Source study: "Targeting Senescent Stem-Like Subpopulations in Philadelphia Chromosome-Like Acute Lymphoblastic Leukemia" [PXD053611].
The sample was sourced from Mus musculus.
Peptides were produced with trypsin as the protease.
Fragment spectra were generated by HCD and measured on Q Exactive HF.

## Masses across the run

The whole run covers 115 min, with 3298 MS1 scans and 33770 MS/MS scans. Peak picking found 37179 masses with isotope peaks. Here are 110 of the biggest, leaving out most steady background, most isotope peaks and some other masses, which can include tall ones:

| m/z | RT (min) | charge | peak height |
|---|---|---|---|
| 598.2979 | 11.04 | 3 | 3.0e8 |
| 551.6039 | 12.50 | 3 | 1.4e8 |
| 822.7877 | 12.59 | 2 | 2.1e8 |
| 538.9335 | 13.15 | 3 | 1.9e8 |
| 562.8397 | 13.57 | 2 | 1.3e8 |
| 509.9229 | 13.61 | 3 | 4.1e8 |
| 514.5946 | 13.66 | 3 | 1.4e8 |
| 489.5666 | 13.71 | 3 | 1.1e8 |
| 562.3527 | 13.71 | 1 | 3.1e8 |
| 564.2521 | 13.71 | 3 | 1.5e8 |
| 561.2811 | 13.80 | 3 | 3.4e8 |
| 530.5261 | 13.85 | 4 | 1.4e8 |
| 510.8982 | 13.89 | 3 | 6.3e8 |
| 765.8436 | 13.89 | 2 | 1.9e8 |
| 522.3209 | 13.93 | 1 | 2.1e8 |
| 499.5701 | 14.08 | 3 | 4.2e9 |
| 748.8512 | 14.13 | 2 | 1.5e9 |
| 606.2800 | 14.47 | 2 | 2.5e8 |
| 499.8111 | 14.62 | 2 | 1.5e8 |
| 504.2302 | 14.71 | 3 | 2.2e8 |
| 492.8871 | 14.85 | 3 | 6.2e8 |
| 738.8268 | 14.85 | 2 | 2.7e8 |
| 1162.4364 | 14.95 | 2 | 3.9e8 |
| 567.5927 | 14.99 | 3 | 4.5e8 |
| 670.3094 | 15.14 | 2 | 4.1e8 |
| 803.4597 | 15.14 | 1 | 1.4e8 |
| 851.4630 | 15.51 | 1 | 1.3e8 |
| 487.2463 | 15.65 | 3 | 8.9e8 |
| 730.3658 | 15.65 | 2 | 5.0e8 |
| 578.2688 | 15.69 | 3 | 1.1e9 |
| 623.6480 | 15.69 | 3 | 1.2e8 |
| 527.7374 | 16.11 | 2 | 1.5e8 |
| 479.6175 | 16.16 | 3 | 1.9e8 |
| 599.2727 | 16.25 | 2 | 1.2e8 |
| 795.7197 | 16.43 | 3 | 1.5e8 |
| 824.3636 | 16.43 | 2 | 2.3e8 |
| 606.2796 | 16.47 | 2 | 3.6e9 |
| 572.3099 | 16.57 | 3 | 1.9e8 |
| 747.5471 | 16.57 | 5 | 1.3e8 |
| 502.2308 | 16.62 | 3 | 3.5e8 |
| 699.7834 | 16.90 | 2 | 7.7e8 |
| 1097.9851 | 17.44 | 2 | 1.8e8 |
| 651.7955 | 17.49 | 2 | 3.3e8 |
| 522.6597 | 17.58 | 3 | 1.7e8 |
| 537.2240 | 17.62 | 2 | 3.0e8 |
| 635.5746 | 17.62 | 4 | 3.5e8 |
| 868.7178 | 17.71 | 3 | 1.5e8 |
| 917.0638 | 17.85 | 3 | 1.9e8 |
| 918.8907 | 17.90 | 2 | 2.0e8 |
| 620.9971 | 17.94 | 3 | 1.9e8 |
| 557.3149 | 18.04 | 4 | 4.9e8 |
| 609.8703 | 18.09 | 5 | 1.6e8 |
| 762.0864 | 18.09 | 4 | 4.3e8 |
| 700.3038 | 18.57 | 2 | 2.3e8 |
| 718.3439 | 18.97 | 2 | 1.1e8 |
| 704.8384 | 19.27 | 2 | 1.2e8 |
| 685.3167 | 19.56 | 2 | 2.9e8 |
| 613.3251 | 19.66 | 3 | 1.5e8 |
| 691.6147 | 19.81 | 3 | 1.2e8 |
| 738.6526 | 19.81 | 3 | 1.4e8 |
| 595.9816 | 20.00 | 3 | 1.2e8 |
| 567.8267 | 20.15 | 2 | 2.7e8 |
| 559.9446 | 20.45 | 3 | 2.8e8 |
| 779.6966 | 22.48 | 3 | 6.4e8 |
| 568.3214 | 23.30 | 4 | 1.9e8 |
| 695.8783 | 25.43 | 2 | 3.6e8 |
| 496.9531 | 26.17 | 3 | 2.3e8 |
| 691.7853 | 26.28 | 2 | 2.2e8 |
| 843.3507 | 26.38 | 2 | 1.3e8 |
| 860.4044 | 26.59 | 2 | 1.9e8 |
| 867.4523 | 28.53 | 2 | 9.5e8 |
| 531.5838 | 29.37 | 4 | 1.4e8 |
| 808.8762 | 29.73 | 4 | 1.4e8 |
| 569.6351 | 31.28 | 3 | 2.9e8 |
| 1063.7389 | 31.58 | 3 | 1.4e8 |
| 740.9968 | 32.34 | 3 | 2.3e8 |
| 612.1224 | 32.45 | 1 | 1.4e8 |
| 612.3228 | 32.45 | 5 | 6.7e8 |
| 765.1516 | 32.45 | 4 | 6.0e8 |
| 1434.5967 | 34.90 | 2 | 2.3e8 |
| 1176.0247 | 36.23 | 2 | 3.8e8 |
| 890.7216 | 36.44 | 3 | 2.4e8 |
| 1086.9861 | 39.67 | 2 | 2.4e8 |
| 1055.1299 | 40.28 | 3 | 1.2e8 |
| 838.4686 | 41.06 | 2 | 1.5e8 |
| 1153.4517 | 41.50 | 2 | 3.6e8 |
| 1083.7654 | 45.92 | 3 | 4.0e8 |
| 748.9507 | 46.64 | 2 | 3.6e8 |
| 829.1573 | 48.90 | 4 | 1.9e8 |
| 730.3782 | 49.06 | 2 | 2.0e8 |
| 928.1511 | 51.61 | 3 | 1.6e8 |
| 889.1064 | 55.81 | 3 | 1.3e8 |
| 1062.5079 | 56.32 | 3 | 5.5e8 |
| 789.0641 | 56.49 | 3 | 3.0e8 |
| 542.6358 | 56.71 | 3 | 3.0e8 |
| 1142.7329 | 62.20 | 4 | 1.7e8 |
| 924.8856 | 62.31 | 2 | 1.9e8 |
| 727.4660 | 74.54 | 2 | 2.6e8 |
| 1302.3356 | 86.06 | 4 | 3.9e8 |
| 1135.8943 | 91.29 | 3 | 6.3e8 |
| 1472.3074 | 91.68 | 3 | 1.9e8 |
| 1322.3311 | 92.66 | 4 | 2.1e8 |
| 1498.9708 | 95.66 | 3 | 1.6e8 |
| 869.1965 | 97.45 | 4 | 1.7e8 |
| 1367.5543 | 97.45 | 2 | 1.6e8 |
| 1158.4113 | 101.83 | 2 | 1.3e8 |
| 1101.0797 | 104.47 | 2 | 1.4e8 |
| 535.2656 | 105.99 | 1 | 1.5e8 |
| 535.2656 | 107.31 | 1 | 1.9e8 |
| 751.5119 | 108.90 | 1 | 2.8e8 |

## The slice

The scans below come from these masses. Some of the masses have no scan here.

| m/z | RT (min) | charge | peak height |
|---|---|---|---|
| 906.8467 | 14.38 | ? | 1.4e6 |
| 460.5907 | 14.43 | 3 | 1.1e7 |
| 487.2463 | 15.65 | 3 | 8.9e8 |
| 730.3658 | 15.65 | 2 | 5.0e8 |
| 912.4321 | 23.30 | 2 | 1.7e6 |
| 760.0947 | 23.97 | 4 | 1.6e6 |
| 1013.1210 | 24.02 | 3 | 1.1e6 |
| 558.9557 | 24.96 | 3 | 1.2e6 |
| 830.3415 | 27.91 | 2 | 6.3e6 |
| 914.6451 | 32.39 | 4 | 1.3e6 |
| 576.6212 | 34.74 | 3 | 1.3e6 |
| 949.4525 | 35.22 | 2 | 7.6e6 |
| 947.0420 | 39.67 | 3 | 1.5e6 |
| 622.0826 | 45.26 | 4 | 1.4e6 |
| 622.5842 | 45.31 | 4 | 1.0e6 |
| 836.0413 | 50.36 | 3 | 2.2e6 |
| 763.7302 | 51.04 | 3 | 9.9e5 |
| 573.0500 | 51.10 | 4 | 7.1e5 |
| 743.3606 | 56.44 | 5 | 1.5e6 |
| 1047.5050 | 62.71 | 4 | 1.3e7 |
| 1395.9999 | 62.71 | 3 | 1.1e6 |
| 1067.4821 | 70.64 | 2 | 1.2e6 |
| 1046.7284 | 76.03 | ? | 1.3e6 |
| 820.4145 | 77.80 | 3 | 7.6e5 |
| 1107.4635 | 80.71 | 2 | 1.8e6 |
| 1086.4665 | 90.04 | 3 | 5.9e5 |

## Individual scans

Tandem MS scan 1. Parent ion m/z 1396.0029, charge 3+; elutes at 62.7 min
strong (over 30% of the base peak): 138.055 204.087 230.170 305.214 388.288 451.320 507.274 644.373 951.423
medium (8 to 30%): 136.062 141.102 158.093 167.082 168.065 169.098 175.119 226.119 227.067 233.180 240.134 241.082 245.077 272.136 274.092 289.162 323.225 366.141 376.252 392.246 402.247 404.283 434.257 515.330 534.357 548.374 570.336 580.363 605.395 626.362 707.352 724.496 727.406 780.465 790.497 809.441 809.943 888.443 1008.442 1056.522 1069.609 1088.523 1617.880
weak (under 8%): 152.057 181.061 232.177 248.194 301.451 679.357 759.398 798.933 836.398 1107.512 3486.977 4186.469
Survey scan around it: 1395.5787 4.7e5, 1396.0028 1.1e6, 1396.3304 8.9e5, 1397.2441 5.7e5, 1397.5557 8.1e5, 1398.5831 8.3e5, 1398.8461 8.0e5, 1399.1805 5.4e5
Putative IDs: {"[TMTpro]-SDAEEDGVT[Phospho]GSQDEEDSK[TMTpro]PK[TMTpro]AEEDEILNR with an M+1 precursor": "45%", "[TMTpro]-SDAEEDGVTGS[Phospho]QDEEDSK[TMTpro]PK[TMTpro]AEEDEILNR with an M+1 precursor": "45%", "[TMTpro]-SDAEEDGVTGSQDEEDS[Phospho]K[TMTpro]PK[TMTpro]AEEDEILNR with an M+1 precursor": "10%"}
Peak labels, assuming the first: 158.093 -> y1-NH3, 175.119 -> y1, 272.136 -> y2-NH3, 289.162 -> y2, 305.214 -> cleaved tag, 392.246 -> b1, 402.247 -> y3, 507.274 -> b2, 515.330 -> y4, 626.362 -> y5-H2O, 644.373 -> y5, 679.357 -> a4, 707.352 -> b4, 759.398 -> y6, 809.441 -> y11(2+), 809.943 -> y11(2+) 13C, 836.398 -> b5, 888.443 -> y7, 951.423 -> b6, 1008.442 -> b7, 1088.523 -> y9, 1107.512 -> b8, 1617.880 -> y11

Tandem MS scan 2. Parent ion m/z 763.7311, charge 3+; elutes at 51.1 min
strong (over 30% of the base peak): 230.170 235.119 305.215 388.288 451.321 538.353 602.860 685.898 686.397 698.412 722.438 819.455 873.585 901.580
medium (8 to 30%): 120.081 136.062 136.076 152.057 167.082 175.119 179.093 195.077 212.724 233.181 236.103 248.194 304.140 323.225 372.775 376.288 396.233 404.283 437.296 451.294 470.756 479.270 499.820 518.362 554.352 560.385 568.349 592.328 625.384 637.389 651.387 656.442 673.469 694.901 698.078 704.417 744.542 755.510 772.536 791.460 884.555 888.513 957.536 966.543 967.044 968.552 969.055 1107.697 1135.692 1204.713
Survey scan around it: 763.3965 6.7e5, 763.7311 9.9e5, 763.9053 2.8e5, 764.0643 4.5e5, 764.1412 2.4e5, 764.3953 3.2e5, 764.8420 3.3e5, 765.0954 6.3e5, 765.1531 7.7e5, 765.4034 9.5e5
Putative IDs: {"[TMTpro]-VRLVEPHS[Phospho]PS[Phospho]PSSK[TMTpro] with an M+1 precursor": "98%"}
Peak labels: 235.119 -> int PH, 305.215 -> cleaved tag, 376.288 -> a1, 396.233 -> y5-H3PO4(2+), 404.283 -> b1, 451.294 -> b5(2+), 451.321 -> y1, 499.820 -> b6(2+), 538.353 -> y2, 560.385 -> b2, 568.349 -> b7(2+), 602.860 -> b8-H3PO4(2+), 625.384 -> y3, 651.387 -> b9-H3PO4(2+), 656.442 -> b3-NH3, 673.469 -> b3, 722.438 -> y4, 744.542 -> a4, 755.510 -> b4-NH3, 772.536 -> b4, 791.460 -> y5-H3PO4, 873.585 -> a5, 884.555 -> b5-NH3, 888.513 -> y6-H3PO4, 901.580 -> b5, 1107.697 -> a7, 1135.692 -> b7, 1204.713 -> b8-H3PO4

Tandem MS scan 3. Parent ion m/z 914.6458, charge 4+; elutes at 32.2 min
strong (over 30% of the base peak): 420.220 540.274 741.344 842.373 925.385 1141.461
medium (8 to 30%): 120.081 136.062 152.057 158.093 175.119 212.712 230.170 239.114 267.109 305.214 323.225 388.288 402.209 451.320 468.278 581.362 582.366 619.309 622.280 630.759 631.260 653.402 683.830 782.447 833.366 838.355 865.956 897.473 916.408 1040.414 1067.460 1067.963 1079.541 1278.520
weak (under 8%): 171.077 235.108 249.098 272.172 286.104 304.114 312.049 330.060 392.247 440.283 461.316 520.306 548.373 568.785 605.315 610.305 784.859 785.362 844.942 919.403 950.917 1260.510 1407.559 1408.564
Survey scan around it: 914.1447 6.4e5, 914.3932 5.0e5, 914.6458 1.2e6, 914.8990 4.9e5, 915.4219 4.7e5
Putative IDs: {"[TMTpro]-RNAGSSSDGTEDSDFSTDLEHTDSSESDGTSR with an M+2 precursor": "99%"}
Peak labels: 120.081 -> imm. F, 158.093 -> y1-NH3, 175.119 -> y1, 235.108 -> int FS, 239.114 -> int HT, 249.098 -> int EH-H2O, 267.109 -> int EH, 286.104 -> int STD-H2O, 304.114 -> int STD, 305.214 -> cleaved tag, 402.209 -> y4-H2O, 420.220 -> y4, 461.316 -> b1, 540.274 -> b8(2+), 568.785 -> b9(2+), 610.305 -> b10-H2O(2+), 619.309 -> b10(2+), 622.280 -> y6, 630.759 -> y12-H2O(2+), 631.260 -> y12-H2O(2+) 13C, 683.830 -> b11(2+), 741.344 -> b12(2+), 784.859 -> b13(2+), 785.362 -> b13(2+) 13C, 833.366 -> b14-H2O(2+), 838.355 -> y8, 842.373 -> b14(2+), 925.385 -> y9, 950.917 -> b16-NH3(2+), 1040.414 -> y10, 1067.460 -> b18(2+), 1067.963 -> b18(2+) 13C, 1079.541 -> b8, 1141.461 -> y11, 1260.510 -> y12-H2O, 1278.520 -> y12, 1407.559 -> y13, 1408.564 -> y13 13C

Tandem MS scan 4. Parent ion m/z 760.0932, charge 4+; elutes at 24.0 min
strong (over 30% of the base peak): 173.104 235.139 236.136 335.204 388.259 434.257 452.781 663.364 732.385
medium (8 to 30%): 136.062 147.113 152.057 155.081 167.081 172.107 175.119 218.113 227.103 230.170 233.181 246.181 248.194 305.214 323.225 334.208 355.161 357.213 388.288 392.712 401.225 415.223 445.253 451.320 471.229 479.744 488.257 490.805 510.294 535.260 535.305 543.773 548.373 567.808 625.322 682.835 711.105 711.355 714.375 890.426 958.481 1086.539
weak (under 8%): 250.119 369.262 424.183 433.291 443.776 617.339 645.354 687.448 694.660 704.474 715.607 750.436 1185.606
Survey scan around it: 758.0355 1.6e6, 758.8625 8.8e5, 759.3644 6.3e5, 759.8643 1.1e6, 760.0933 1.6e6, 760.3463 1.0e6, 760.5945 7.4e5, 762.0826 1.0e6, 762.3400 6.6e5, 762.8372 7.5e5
Putative IDs: {"[TMTpro]-K[TMTpro]QES[Phospho]S[Phospho]DDDDDDDEAPK[TMTpro]R": "99%"}
Peak labels: 175.119 -> y1, 305.214 -> cleaved tag, 369.262 -> b1(2+), 388.259 -> y4(2+), 433.291 -> b2(2+), 443.776 -> y5-H2O(2+), 452.781 -> y5(2+), 510.294 -> y6(2+), 567.808 -> y7(2+), 625.322 -> y8(2+), 682.835 -> y9(2+), 687.448 -> y3-NH3, 704.474 -> y3

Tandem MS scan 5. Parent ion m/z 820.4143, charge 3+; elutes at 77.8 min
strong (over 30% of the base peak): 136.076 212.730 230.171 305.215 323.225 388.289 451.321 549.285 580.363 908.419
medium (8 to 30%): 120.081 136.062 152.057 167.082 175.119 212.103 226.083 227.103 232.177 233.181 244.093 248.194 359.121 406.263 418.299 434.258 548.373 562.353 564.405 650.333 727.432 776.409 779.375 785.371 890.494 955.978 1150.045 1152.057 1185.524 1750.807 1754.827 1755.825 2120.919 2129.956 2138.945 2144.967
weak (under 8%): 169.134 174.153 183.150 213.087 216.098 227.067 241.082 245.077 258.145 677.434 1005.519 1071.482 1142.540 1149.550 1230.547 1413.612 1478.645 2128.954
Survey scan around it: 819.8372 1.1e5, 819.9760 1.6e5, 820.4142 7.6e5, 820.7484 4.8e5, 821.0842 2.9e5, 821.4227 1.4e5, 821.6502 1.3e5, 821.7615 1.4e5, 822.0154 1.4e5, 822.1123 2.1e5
Putative IDs: {"[TMTpro]-EDTEEYNLRDYFEK[TMTpro]": "99%"}
Peak labels: 120.081 -> imm. F, 136.076 -> imm. Y, 305.215 -> cleaved tag, 406.263 -> a1, 434.258 -> b1, 451.321 -> y1, 549.285 -> b2, 562.353 -> y2-H2O, 580.363 -> y2, 650.333 -> b3, 727.432 -> y3, 776.409 -> y9(2+), 779.375 -> b4, 785.371 -> b10(2+), 890.494 -> y4, 908.419 -> b5, 955.978 -> y12(2+), 1005.519 -> y5, 1071.482 -> b6, 1185.524 -> b7

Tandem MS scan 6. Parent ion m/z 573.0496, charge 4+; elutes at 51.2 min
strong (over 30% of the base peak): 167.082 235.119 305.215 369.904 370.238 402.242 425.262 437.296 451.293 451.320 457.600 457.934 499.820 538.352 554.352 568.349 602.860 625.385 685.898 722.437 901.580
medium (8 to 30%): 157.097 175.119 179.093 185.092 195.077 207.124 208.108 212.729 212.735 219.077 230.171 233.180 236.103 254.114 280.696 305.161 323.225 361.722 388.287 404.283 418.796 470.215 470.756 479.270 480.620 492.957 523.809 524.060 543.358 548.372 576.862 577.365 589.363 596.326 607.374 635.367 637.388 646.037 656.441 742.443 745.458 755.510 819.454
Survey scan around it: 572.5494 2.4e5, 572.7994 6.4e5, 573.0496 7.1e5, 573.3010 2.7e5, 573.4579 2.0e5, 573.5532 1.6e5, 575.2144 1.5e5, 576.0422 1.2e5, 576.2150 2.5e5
Putative IDs: {"[TMTpro]-VRLVEPHS[Phospho]PS[Phospho]PSSK[TMTpro] with an M+1 precursor": "99%"}
Peak labels: 157.097 -> int PS-CO, 167.082 -> int PS-H2O, 185.092 -> int PS, 207.124 -> int PH-CO, 235.119 -> int PH, 280.696 -> b2(2+), 305.215 -> cleaved tag, 361.722 -> y4(2+), 404.283 -> b1, 451.293 -> b5(2+), 451.320 -> y1, 499.820 -> b6(2+), 538.352 -> y2, 543.358 -> b2-NH3, 568.349 -> b7(2+), 602.860 -> b8-H3PO4(2+), 607.374 -> y3-H2O, 625.385 -> y3, 656.441 -> b3-NH3, 722.437 -> y4, 755.510 -> b4-NH3, 901.580 -> b5

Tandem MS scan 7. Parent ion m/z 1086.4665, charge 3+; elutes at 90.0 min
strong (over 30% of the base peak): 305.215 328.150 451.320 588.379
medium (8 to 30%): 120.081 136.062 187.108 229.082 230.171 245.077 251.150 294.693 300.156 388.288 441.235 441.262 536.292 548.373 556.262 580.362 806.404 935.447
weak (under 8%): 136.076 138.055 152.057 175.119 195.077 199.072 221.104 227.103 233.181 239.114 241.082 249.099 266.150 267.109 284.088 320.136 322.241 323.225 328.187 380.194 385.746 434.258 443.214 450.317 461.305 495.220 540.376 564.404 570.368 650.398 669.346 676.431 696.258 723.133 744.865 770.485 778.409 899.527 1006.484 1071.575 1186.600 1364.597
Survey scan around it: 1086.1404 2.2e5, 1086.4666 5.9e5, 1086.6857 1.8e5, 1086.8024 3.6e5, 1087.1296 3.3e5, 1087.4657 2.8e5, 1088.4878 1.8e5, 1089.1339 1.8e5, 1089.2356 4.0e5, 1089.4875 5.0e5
Putative IDs: {"[Acetyl]-ADVLDLHEAGGEDFAM[Oxidation]DEDGDES[Phospho]IHK[TMTpro]": "99%"}
Peak labels: 120.081 -> imm. F, 229.082 -> b2, 239.114 -> int HE-CO, 245.077 -> int ED, 249.099 -> int HE-H2O, 251.150 -> int LH, 267.109 -> int HE, 294.693 -> y2(2+), 300.156 -> a3, 305.215 -> cleaved tag, 328.150 -> b3, 328.187 -> int DVL, 380.194 -> int LHE, 385.746 -> y4-H3PO4(2+), 441.235 -> b4, 443.214 -> int DVLD, 451.320 -> y1, 495.220 -> int DLHE, 536.292 -> y7-H3PO4(2+), 556.262 -> b5, 570.368 -> y2-H2O, 588.379 -> y2, 669.346 -> b6, 770.485 -> y4-H3PO4, 778.409 -> a7, 806.404 -> b7, 899.527 -> y5-H3PO4, 935.447 -> b8, 1006.484 -> b9, 1071.575 -> y7-H3PO4, 1186.600 -> y8-H3PO4, 1364.597 -> b13

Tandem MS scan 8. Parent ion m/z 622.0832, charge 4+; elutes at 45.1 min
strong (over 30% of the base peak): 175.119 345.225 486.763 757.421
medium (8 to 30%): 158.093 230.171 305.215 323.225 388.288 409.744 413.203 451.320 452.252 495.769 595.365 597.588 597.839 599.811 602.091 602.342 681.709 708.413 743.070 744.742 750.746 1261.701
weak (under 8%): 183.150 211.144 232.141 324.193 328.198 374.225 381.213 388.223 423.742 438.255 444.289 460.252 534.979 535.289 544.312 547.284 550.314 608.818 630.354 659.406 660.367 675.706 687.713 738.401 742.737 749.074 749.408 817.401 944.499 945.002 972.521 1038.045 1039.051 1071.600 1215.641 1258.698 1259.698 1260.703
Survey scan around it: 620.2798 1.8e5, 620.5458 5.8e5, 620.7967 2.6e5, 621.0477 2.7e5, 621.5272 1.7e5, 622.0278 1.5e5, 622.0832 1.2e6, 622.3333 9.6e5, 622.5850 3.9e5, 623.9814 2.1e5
Putative IDs: {"[TMTpro]-REGQAGS[Phospho]PEK[TMTpro]PLSDLGR": "99%"}
Peak labels: 158.093 -> y1-NH3, 175.119 -> y1, 183.150 -> int PL-CO, 211.144 -> int PL, 232.141 -> y2, 305.215 -> cleaved tag, 324.193 -> b3(2+), 328.198 -> y3-NH3, 345.225 -> y3, 388.223 -> b4(2+), 413.203 -> int PLSD, 423.742 -> b5(2+), 452.252 -> b6(2+), 460.252 -> y4, 486.763 -> b7-H3PO4(2+), 535.289 -> b8-H3PO4(2+), 547.284 -> y5, 595.365 -> y8(2+), 597.588 -> parent-H3PO4(4+), 597.839 -> parent-H3PO4(4+) 13C, 599.811 -> b9-H3PO4(2+), 630.354 -> b3-NH3, 659.406 -> int PEK[TMTpro], 660.367 -> y6, 708.413 -> y10(2+), 757.421 -> y7, 972.521 -> b7-H3PO4

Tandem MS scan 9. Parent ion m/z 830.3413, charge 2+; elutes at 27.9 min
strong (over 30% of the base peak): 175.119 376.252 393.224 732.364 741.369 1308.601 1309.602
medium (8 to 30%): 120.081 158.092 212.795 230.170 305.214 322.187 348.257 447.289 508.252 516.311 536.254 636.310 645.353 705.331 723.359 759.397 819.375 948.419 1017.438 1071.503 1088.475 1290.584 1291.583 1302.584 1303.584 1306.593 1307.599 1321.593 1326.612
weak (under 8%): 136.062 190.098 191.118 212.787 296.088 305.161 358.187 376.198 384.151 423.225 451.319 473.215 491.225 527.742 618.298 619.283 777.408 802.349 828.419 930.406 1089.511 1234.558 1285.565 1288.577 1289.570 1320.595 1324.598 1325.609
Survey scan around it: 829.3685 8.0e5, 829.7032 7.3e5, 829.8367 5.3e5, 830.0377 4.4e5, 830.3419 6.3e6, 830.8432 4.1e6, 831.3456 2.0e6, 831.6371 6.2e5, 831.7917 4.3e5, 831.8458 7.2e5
Putative IDs: {"[TMTpro]-AAS[Phospho]ENS[Phospho]QDAFR": "99%"}
Peak labels: 120.081 -> imm. F, 158.092 -> y1-NH3, 175.119 -> y1, 305.161 -> y2-NH3, 305.214 -> cleaved tag, 322.187 -> y2, 348.257 -> a1, 376.198 -> y3-NH3, 376.252 -> b1, 393.224 -> y3, 447.289 -> b2, 491.225 -> y4-NH3, 508.252 -> y4, 516.311 -> b3-H3PO4, 618.298 -> y5-H2O, 619.283 -> y5-NH3, 636.310 -> y5, 645.353 -> b4-H3PO4, 705.331 -> y6-H3PO4, 759.397 -> b5-H3PO4, 819.375 -> y7-H3PO4, 948.419 -> y8-H3PO4

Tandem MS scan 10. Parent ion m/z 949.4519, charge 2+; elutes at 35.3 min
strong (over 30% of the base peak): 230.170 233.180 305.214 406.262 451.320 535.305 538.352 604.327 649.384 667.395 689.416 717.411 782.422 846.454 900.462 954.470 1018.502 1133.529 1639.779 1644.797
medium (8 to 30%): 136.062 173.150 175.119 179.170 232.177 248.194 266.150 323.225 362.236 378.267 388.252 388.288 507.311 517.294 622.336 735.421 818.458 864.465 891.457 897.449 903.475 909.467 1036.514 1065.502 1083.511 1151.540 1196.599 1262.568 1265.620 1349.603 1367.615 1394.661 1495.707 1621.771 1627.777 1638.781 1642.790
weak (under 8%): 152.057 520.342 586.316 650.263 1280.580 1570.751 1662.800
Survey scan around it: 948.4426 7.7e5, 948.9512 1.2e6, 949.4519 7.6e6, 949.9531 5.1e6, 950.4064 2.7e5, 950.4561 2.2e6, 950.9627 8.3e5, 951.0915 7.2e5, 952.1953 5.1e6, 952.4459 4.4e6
Putative IDs: {"[TMTpro]-TES[Phospho]LEGDDESK[TMTpro]": "99%"}
Peak labels: 305.214 -> cleaved tag, 378.267 -> a1, 406.262 -> b1, 451.320 -> y1, 507.311 -> a2, 517.294 -> b2-H2O, 520.342 -> y2-H2O, 535.305 -> b2, 538.352 -> y2, 604.327 -> b3-H3PO4, 649.384 -> y3-H2O, 667.395 -> y3, 717.411 -> b4-H3PO4, 782.422 -> y4, 846.454 -> b5-H3PO4, 897.449 -> y5, 900.462 -> parent-H3PO4(2+), 903.475 -> b6-H3PO4, 954.470 -> y6, 1018.502 -> b7-H3PO4, 1065.502 -> y7-H2O, 1083.511 -> y7, 1133.529 -> b8-H3PO4, 1196.599 -> y8, 1262.568 -> b9-H3PO4, 1265.620 -> y9-H3PO4, 1349.603 -> b10-H3PO4, 1394.661 -> y10-H3PO4

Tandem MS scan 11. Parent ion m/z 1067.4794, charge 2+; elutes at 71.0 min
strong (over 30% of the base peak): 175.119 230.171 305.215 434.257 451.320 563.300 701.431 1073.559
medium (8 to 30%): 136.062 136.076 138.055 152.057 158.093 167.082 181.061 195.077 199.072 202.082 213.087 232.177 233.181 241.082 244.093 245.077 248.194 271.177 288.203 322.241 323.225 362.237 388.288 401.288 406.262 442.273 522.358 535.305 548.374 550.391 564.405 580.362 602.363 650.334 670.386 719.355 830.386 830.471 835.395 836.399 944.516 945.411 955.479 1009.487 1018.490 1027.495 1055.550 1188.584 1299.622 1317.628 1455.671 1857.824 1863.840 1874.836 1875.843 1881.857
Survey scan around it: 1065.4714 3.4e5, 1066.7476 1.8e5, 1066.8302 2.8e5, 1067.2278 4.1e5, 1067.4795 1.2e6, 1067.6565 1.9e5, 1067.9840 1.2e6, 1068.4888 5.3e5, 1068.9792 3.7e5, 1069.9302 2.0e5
Putative IDs: {"[TMTpro]-EESS[Phospho]EDENEVSNILR": "98%"}
Peak labels: 158.093 -> y1-NH3, 175.119 -> y1, 202.082 -> int SN, 244.093 -> int EN, 245.077 -> int ED, 271.177 -> y2-NH3, 288.203 -> y2, 305.215 -> cleaved tag, 401.288 -> y3, 406.262 -> a1, 434.257 -> b1, 535.305 -> a2, 563.300 -> b2, 602.363 -> y5, 650.334 -> b3, 701.431 -> y6, 719.355 -> b4-H3PO4, 830.471 -> y7, 944.516 -> y8, 1018.490 -> parent-H3PO4(2+), 1055.550 -> y9-H2O, 1073.559 -> y9, 1188.584 -> y10, 1299.622 -> y11-H2O, 1317.628 -> y11

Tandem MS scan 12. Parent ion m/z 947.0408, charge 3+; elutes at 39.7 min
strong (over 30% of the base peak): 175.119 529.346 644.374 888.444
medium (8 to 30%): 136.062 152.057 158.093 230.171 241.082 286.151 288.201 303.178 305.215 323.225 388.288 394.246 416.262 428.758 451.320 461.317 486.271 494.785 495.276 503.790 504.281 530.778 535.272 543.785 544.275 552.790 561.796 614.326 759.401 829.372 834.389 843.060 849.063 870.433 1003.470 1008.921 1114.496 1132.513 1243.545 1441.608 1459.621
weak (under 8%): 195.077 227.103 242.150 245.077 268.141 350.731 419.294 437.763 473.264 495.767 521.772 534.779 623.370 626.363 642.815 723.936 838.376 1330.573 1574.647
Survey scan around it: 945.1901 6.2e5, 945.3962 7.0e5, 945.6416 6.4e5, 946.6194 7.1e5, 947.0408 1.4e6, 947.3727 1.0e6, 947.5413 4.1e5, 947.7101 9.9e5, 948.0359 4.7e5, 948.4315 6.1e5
Putative IDs: {"[TMTpro]-RRT[Phospho]SS[Phospho]DDES[Phospho]EEDEDDLLQR": "80%", "[TMTpro]-RRTS[Phospho]S[Phospho]DDES[Phospho]EEDEDDLLQR": "15%"}
Peak labels, assuming the first: 158.093 -> y1-NH3, 175.119 -> y1, 242.150 -> int LQ, 245.077 -> int DE, 286.151 -> y2-NH3, 303.178 -> y2, 305.215 -> cleaved tag, 350.731 -> b3-H3PO4(2+), 394.246 -> b4-H3PO4(2+), 416.262 -> y3, 461.317 -> b1, 529.346 -> y4, 626.363 -> y5-H2O, 644.374 -> y5, 759.401 -> y6, 870.433 -> y7-H2O, 888.444 -> y7, 1003.470 -> y8, 1114.496 -> y9-H2O, 1132.513 -> y9, 1243.545 -> y10-H2O, 1330.573 -> y11-H3PO4, 1459.621 -> y12-H3PO4, 1574.647 -> y13-H3PO4

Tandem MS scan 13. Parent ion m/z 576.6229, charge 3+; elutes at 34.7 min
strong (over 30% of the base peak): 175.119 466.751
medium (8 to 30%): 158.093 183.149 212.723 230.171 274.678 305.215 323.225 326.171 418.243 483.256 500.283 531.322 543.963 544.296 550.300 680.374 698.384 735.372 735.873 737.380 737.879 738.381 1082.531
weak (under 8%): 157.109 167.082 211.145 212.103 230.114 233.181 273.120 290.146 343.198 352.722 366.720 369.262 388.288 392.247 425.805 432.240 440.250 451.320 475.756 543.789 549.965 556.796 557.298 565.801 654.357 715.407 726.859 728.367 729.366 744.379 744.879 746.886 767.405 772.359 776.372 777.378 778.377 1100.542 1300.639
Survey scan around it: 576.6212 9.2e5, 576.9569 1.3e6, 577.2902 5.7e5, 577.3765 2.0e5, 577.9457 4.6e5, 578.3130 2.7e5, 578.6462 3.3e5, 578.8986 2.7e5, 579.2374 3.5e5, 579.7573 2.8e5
Putative IDs: {"[TMTpro]-SRPSMS[Phospho]PTPLDR": "99%"}
Peak labels: 157.109 -> y1-H2O, 158.093 -> y1-NH3, 175.119 -> y1, 183.149 -> int PL-CO, 211.145 -> int PL, 273.120 -> y2-NH3, 274.678 -> b2(2+), 290.146 -> y2, 305.215 -> cleaved tag, 326.171 -> int PLD, 366.720 -> b4(2+), 392.247 -> b1, 432.240 -> b5(2+), 466.751 -> b6-H3PO4(2+), 483.256 -> y4-NH3, 500.283 -> y4, 531.322 -> b2-NH3, 543.963 -> parent-H3PO4(3+), 544.296 -> parent-H3PO4(3+) 13C, 565.801 -> b8-H3PO4(2+), 680.374 -> y6-H2O, 698.384 -> y6, 715.407 -> b4-NH3, 767.405 -> y7-H3PO4, 777.378 -> b11(2+), 1082.531 -> y10-H3PO4

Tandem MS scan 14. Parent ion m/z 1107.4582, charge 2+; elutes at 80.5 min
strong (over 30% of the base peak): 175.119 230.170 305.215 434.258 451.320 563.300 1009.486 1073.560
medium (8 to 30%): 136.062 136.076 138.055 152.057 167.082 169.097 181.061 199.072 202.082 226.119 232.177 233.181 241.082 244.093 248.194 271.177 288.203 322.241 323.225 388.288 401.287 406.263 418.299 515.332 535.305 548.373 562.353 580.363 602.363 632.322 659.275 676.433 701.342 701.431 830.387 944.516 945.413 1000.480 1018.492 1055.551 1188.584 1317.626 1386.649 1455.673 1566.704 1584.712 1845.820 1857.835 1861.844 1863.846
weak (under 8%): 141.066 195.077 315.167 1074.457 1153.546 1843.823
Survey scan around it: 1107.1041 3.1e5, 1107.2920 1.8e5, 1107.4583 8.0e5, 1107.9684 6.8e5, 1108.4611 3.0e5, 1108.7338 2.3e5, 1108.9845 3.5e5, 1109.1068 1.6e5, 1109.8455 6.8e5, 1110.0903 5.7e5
Compared with scan 11, the neutral mass is about 79.96 Da heavier. Shared peaks include that scan's y2, y3, y5, y6, y8, y9, y10 and y11.
Putative IDs: {"[TMTpro]-EES[Phospho]S[Phospho]EDENEVSNILR": "90%"}
Peak labels: 175.119 -> y1, 271.177 -> y2-NH3, 288.203 -> y2, 305.215 -> cleaved tag, 315.167 -> int SNI, 401.287 -> y3, 406.263 -> a1, 434.258 -> b1, 515.332 -> y4, 535.305 -> a2, 563.300 -> b2, 602.363 -> y5, 632.322 -> b3-H3PO4, 701.431 -> y6, 944.516 -> y8, 1055.551 -> y9-H2O, 1073.560 -> y9, 1188.584 -> y10, 1317.626 -> y11, 1386.649 -> y12-H3PO4

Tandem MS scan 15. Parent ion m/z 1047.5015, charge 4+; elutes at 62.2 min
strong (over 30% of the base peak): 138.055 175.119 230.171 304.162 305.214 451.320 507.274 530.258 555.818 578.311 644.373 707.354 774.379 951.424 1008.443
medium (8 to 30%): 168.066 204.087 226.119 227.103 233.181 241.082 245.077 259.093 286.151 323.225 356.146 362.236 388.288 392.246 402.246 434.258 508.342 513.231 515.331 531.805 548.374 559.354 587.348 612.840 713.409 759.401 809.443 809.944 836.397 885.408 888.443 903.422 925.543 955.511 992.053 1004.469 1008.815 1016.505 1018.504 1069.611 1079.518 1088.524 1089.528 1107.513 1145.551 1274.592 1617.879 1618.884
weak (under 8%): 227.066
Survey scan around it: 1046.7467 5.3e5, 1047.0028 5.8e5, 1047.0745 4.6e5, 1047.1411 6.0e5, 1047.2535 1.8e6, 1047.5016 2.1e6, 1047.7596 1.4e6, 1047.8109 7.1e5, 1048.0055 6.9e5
Putative IDs: {"[TMTpro]-SDAEEDGVTGS[Phospho]QDEEDSK[TMTpro]PK[TMTpro]AEEDEILNR with an M+2 precursor": "45%", "[TMTpro]-SDAEEDGVTGSQDEEDS[Phospho]K[TMTpro]PK[TMTpro]AEEDEILNR with an M+2 precursor": "30%", "[TMTpro]-SDAEEDGVT[Phospho]GSQDEEDSK[TMTpro]PK[TMTpro]AEEDEILNR with an M+2 precursor": "20%"}
Peak labels, assuming the first: 175.119 -> y1, 305.214 -> cleaved tag, 392.246 -> b1, 402.246 -> y3, 507.274 -> b2, 515.331 -> y4, 578.311 -> b3, 644.373 -> y5, 707.354 -> b4, 759.401 -> y6, 809.443 -> y11(2+), 809.944 -> y11(2+) 13C, 836.397 -> b5, 888.443 -> y7, 951.424 -> b6, 1008.443 -> b7, 1079.518 -> a8, 1088.524 -> y9, 1089.528 -> y9 13C, 1107.513 -> b8, 1617.879 -> y11, 1618.884 -> y11 13C

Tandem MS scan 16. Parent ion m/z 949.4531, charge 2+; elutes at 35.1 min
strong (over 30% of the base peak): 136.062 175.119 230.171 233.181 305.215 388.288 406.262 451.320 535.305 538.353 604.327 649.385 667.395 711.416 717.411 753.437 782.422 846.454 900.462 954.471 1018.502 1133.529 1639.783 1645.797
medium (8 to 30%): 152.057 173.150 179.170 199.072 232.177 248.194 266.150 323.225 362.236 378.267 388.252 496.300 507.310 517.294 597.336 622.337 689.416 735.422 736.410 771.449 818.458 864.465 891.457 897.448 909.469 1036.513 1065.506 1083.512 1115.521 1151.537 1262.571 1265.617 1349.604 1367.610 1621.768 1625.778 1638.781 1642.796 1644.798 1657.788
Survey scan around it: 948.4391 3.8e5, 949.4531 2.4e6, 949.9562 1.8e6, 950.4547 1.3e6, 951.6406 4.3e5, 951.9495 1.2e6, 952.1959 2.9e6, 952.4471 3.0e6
The same precursor as scan 10 and at about the same time. Recurring here: that scan's b2, y1, y2, y3, y4, y5, y6 and y7.
Putative IDs: {"[TMTpro]-TES[Phospho]LEGDDESK[TMTpro]": "99%"}
Peak labels: 305.215 -> cleaved tag, 378.267 -> a1, 406.262 -> b1, 451.320 -> y1, 507.310 -> a2, 517.294 -> b2-H2O, 535.305 -> b2, 538.353 -> y2, 604.327 -> b3-H3PO4, 649.385 -> y3-H2O, 667.395 -> y3, 717.411 -> b4-H3PO4, 782.422 -> y4, 846.454 -> b5-H3PO4, 897.448 -> y5, 900.462 -> parent-H3PO4(2+), 954.471 -> y6, 1018.502 -> b7-H3PO4, 1065.506 -> y7-H2O, 1083.512 -> y7, 1133.529 -> b8-H3PO4, 1262.571 -> b9-H3PO4, 1265.617 -> y9-H3PO4, 1349.604 -> b10-H3PO4

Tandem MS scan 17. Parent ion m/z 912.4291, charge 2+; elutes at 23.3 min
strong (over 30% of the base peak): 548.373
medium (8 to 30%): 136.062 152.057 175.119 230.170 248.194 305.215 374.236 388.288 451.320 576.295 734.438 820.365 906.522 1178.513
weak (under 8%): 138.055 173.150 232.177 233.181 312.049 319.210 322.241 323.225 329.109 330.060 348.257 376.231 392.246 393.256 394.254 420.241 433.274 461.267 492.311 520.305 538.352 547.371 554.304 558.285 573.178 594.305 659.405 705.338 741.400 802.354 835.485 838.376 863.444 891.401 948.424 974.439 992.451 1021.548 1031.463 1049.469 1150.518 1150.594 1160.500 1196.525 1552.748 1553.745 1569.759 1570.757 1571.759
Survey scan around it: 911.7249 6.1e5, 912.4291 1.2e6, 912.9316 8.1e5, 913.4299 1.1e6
Putative IDs: {"[TMTpro]-SS[Phospho]DEDATGEPK[TMTpro]": "70%", "[TMTpro]-S[Phospho]SDEDATGEPK[TMTpro]": "30%"}
Peak labels, assuming the first: 305.215 -> cleaved tag, 392.246 -> b1, 451.320 -> y1, 461.267 -> b2-H3PO4, 548.373 -> y2, 576.295 -> b3-H3PO4, 659.405 -> y3-H2O, 705.338 -> b4-H3PO4, 734.438 -> y4, 820.365 -> b5-H3PO4, 835.485 -> y5, 863.444 -> parent-H3PO4(2+), 891.401 -> b6-H3PO4, 906.522 -> y6, 992.451 -> b7-H3PO4, 1021.548 -> y7, 1049.469 -> b8-H3PO4, 1150.594 -> y8, 1178.513 -> b9-H3PO4

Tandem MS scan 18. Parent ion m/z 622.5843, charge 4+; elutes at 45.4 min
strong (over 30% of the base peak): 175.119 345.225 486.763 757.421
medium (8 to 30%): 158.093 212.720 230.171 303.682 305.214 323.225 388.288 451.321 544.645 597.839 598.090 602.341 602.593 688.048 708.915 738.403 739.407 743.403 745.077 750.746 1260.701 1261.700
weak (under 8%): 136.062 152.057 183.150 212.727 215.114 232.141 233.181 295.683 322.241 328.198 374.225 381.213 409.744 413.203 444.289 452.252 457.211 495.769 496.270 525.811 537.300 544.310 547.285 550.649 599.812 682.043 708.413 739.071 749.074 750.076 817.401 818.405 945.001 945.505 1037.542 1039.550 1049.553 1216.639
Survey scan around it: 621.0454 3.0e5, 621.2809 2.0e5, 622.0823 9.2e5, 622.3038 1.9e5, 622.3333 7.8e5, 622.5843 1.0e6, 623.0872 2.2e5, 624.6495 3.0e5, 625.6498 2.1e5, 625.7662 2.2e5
Putative IDs: {"[TMTpro]-REGQAGS[Phospho]PEK[TMTpro]PLSDLGR with an M+2 precursor": "99%"}
Peak labels: 158.093 -> y1-NH3, 175.119 -> y1, 215.114 -> y2-NH3, 232.141 -> y2, 295.683 -> b2(2+), 305.214 -> cleaved tag, 328.198 -> y3-NH3, 345.225 -> y3, 413.203 -> int PLSD, 452.252 -> b6(2+), 486.763 -> b7-H3PO4(2+), 547.285 -> y5, 599.812 -> b9-H3PO4(2+), 708.413 -> y10(2+), 708.915 -> y10(2+) 13C, 739.407 -> y7-H2O, 757.421 -> y7

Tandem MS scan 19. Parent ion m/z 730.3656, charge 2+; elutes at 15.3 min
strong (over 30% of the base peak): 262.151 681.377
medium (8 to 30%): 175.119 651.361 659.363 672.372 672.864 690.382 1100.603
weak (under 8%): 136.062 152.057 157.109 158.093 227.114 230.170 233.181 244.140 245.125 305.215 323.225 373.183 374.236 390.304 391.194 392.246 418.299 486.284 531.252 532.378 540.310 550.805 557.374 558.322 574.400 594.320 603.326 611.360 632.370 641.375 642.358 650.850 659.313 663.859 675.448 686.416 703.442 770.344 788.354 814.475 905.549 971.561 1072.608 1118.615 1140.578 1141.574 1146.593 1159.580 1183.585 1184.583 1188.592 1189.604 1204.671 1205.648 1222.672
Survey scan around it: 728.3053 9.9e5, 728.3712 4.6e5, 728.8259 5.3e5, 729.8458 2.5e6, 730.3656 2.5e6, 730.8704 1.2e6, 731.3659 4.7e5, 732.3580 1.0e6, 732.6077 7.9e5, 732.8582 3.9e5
Putative IDs: {"[TMTpro]-LREQGT[Phospho]ESR": "99%"}
Peak labels: 157.109 -> y1-H2O, 158.093 -> y1-NH3, 175.119 -> y1, 244.140 -> y2-H2O, 245.125 -> y2-NH3, 262.151 -> y2, 305.215 -> cleaved tag, 373.183 -> y3-H2O, 390.304 -> a1, 391.194 -> y3, 418.299 -> b1, 486.284 -> b6-H3PO4(2+), 531.252 -> y5-H3PO4, 550.805 -> b7-H3PO4(2+), 557.374 -> b2-NH3, 574.400 -> b2, 594.320 -> b8-H3PO4(2+), 659.313 -> y6-H3PO4, 675.448 -> a3, 681.377 -> parent-H3PO4(2+), 686.416 -> b3-NH3, 703.442 -> b3, 788.354 -> y7-H3PO4, 814.475 -> b4-NH3, 971.561 -> b6-H3PO4, 1100.603 -> b7-H3PO4

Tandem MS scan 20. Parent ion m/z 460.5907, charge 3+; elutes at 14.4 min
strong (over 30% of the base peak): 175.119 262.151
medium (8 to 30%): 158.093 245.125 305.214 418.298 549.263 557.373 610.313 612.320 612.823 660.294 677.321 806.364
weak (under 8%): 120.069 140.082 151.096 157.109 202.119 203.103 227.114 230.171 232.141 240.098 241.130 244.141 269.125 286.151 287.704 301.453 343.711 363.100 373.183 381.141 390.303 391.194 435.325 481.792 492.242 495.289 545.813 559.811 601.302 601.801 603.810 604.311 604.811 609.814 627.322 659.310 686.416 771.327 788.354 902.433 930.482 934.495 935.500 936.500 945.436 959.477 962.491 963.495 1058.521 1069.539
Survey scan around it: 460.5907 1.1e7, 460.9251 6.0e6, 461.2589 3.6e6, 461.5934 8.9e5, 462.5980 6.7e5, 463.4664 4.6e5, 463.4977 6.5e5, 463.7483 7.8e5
Against scan 19, the neutral mass is about 79.97 Da lighter. Shared peaks include scan 19's b1, y1, y2 and y3.
Putative IDs: {"[TMTpro]-LREQGTESR": "99%"}
Peak labels: 157.109 -> y1-H2O, 158.093 -> y1-NH3, 175.119 -> y1, 244.141 -> y2-H2O, 245.125 -> y2-NH3, 262.151 -> y2, 286.151 -> int RE, 287.704 -> b2(2+), 305.214 -> cleaved tag, 343.711 -> b3-NH3(2+), 373.183 -> y3-H2O, 390.303 -> a1, 391.194 -> y3, 418.298 -> b1, 492.242 -> y4, 495.289 -> b6(2+), 549.263 -> y5, 557.373 -> b2-NH3, 559.811 -> b7(2+), 659.310 -> y6-H2O, 660.294 -> y6-NH3, 677.321 -> y6, 686.416 -> b3-NH3, 788.354 -> y7-H2O, 806.364 -> y7, 945.436 -> y8-NH3

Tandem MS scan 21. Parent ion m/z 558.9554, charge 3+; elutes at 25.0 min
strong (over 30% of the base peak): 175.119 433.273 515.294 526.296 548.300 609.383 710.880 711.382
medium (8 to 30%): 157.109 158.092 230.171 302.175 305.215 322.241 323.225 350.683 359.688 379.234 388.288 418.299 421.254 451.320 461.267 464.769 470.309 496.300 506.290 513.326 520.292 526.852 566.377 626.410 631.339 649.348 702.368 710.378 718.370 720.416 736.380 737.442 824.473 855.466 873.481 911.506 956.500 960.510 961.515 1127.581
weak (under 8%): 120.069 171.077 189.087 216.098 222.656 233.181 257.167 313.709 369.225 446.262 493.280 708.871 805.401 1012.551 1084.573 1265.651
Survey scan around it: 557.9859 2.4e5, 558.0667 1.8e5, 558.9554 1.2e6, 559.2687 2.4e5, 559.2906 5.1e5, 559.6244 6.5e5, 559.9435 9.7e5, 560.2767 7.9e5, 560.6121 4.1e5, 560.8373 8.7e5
Putative IDs: {"[TMTpro]-QDTSSQLS[Phospho]LRR": "99%"}
Peak labels: 157.109 -> y1-H2O, 158.092 -> y1-NH3, 171.077 -> int TS-H2O, 175.119 -> y1, 189.087 -> int TS, 216.098 -> int SQ, 222.656 -> y3(2+), 257.167 -> y4-H3PO4(2+), 305.215 -> cleaved tag, 313.709 -> y5-H3PO4(2+), 421.254 -> y7-H3PO4(2+), 433.273 -> b1, 464.769 -> y8-H3PO4(2+), 513.326 -> y4-H3PO4, 515.294 -> y9-H3PO4(2+), 526.296 -> parent-H3PO4(3+), 548.300 -> b2, 626.410 -> y5-H3PO4, 631.339 -> b3-H2O, 649.348 -> b3, 718.370 -> b4-H2O, 736.380 -> b4, 805.401 -> b5-H2O

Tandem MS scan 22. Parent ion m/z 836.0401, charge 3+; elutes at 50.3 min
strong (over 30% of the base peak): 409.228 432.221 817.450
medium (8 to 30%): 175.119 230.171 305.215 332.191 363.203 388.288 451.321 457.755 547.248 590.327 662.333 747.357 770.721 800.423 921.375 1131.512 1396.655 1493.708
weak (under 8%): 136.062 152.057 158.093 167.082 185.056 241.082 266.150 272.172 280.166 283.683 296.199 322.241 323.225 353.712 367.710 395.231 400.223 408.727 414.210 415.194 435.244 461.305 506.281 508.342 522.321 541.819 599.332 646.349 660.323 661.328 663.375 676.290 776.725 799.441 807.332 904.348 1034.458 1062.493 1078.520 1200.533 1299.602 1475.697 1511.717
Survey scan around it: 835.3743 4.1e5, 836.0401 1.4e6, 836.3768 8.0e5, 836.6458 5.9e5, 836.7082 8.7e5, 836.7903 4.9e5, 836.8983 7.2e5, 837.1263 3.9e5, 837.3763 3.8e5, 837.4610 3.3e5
Putative IDs: {"[TMTpro]-SRDAT[Phospho]PPVS[Phospho]PINMEDQER": "99%"}
Peak labels: 158.093 -> y1-NH3, 175.119 -> y1, 305.215 -> cleaved tag, 332.191 -> b3(2+), 367.710 -> b4(2+), 409.228 -> b5-H3PO4(2+), 414.210 -> y3-H2O, 415.194 -> y3-NH3, 432.221 -> y3, 457.755 -> b6-H3PO4(2+), 506.281 -> b7-H3PO4(2+), 547.248 -> y4, 646.349 -> b3-NH3, 663.375 -> b3, 676.290 -> y5, 747.357 -> y13-H3PO4(2+), 807.332 -> y6, 817.450 -> b5-H3PO4, 904.348 -> y7-NH3, 921.375 -> y7, 1034.458 -> y8, 1131.512 -> y9, 1200.533 -> y10-H3PO4, 1299.602 -> y11-H3PO4, 1396.655 -> y12-H3PO4, 1493.708 -> y13-H3PO4

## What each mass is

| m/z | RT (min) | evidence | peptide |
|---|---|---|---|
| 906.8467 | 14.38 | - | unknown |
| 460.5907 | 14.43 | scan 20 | [TMTpro]-LREQGTESR |
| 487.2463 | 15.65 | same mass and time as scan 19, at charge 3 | [TMTpro]-LREQGT[Phospho]ESR |
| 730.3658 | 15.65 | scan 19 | [TMTpro]-LREQGT[Phospho]ESR |
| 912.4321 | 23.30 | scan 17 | [TMTpro]-SS[Phospho]DEDATGEPK[TMTpro] (site uncertain) |
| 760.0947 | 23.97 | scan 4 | [TMTpro]-K[TMTpro]QES[Phospho]S[Phospho]DDDDDDDEAPK[TMTpro]R |
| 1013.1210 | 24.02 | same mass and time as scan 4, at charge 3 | [TMTpro]-K[TMTpro]QES[Phospho]S[Phospho]DDDDDDDEAPK[TMTpro]R |
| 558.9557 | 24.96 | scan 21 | [TMTpro]-QDTSSQLS[Phospho]LRR |
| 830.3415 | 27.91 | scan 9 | [TMTpro]-AAS[Phospho]ENS[Phospho]QDAFR |
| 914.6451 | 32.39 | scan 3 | [TMTpro]-RNAGSSSDGTEDSDFSTDLEHTDSSESDGTSR with an M+2 precursor |
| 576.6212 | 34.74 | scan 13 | [TMTpro]-SRPSMS[Phospho]PTPLDR |
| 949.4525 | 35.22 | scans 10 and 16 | [TMTpro]-TES[Phospho]LEGDDESK[TMTpro] |
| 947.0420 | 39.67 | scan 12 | [TMTpro]-RRT[Phospho]SS[Phospho]DDES[Phospho]EEDEDDLLQR (site uncertain) |
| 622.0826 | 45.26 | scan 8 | [TMTpro]-REGQAGS[Phospho]PEK[TMTpro]PLSDLGR |
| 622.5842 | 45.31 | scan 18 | [TMTpro]-REGQAGS[Phospho]PEK[TMTpro]PLSDLGR with an M+2 precursor |
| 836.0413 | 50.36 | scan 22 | [TMTpro]-SRDAT[Phospho]PPVS[Phospho]PINMEDQER |
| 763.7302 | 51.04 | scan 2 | [TMTpro]-VRLVEPHS[Phospho]PS[Phospho]PSSK[TMTpro] with an M+1 precursor |
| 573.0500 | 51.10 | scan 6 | [TMTpro]-VRLVEPHS[Phospho]PS[Phospho]PSSK[TMTpro] with an M+1 precursor |
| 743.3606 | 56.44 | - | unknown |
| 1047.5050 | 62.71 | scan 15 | [TMTpro]-SDAEEDGVTGS[Phospho]QDEEDSK[TMTpro]PK[TMTpro]AEEDEILNR with an M+2 precursor (site uncertain) |
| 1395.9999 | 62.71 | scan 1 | [TMTpro]-SDAEEDGVT[Phospho]GSQDEEDSK[TMTpro]PK[TMTpro]AEEDEILNR with an M+1 precursor (site uncertain) |
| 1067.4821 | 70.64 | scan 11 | [TMTpro]-EESS[Phospho]EDENEVSNILR |
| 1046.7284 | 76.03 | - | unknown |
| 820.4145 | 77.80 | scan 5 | [TMTpro]-EDTEEYNLRDYFEK[TMTpro] |
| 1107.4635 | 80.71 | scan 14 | [TMTpro]-EES[Phospho]S[Phospho]EDENEVSNILR |
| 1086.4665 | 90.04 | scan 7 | [Acetyl]-ADVLDLHEAGGEDFAM[Oxidation]DEDGDES[Phospho]IHK[TMTpro] |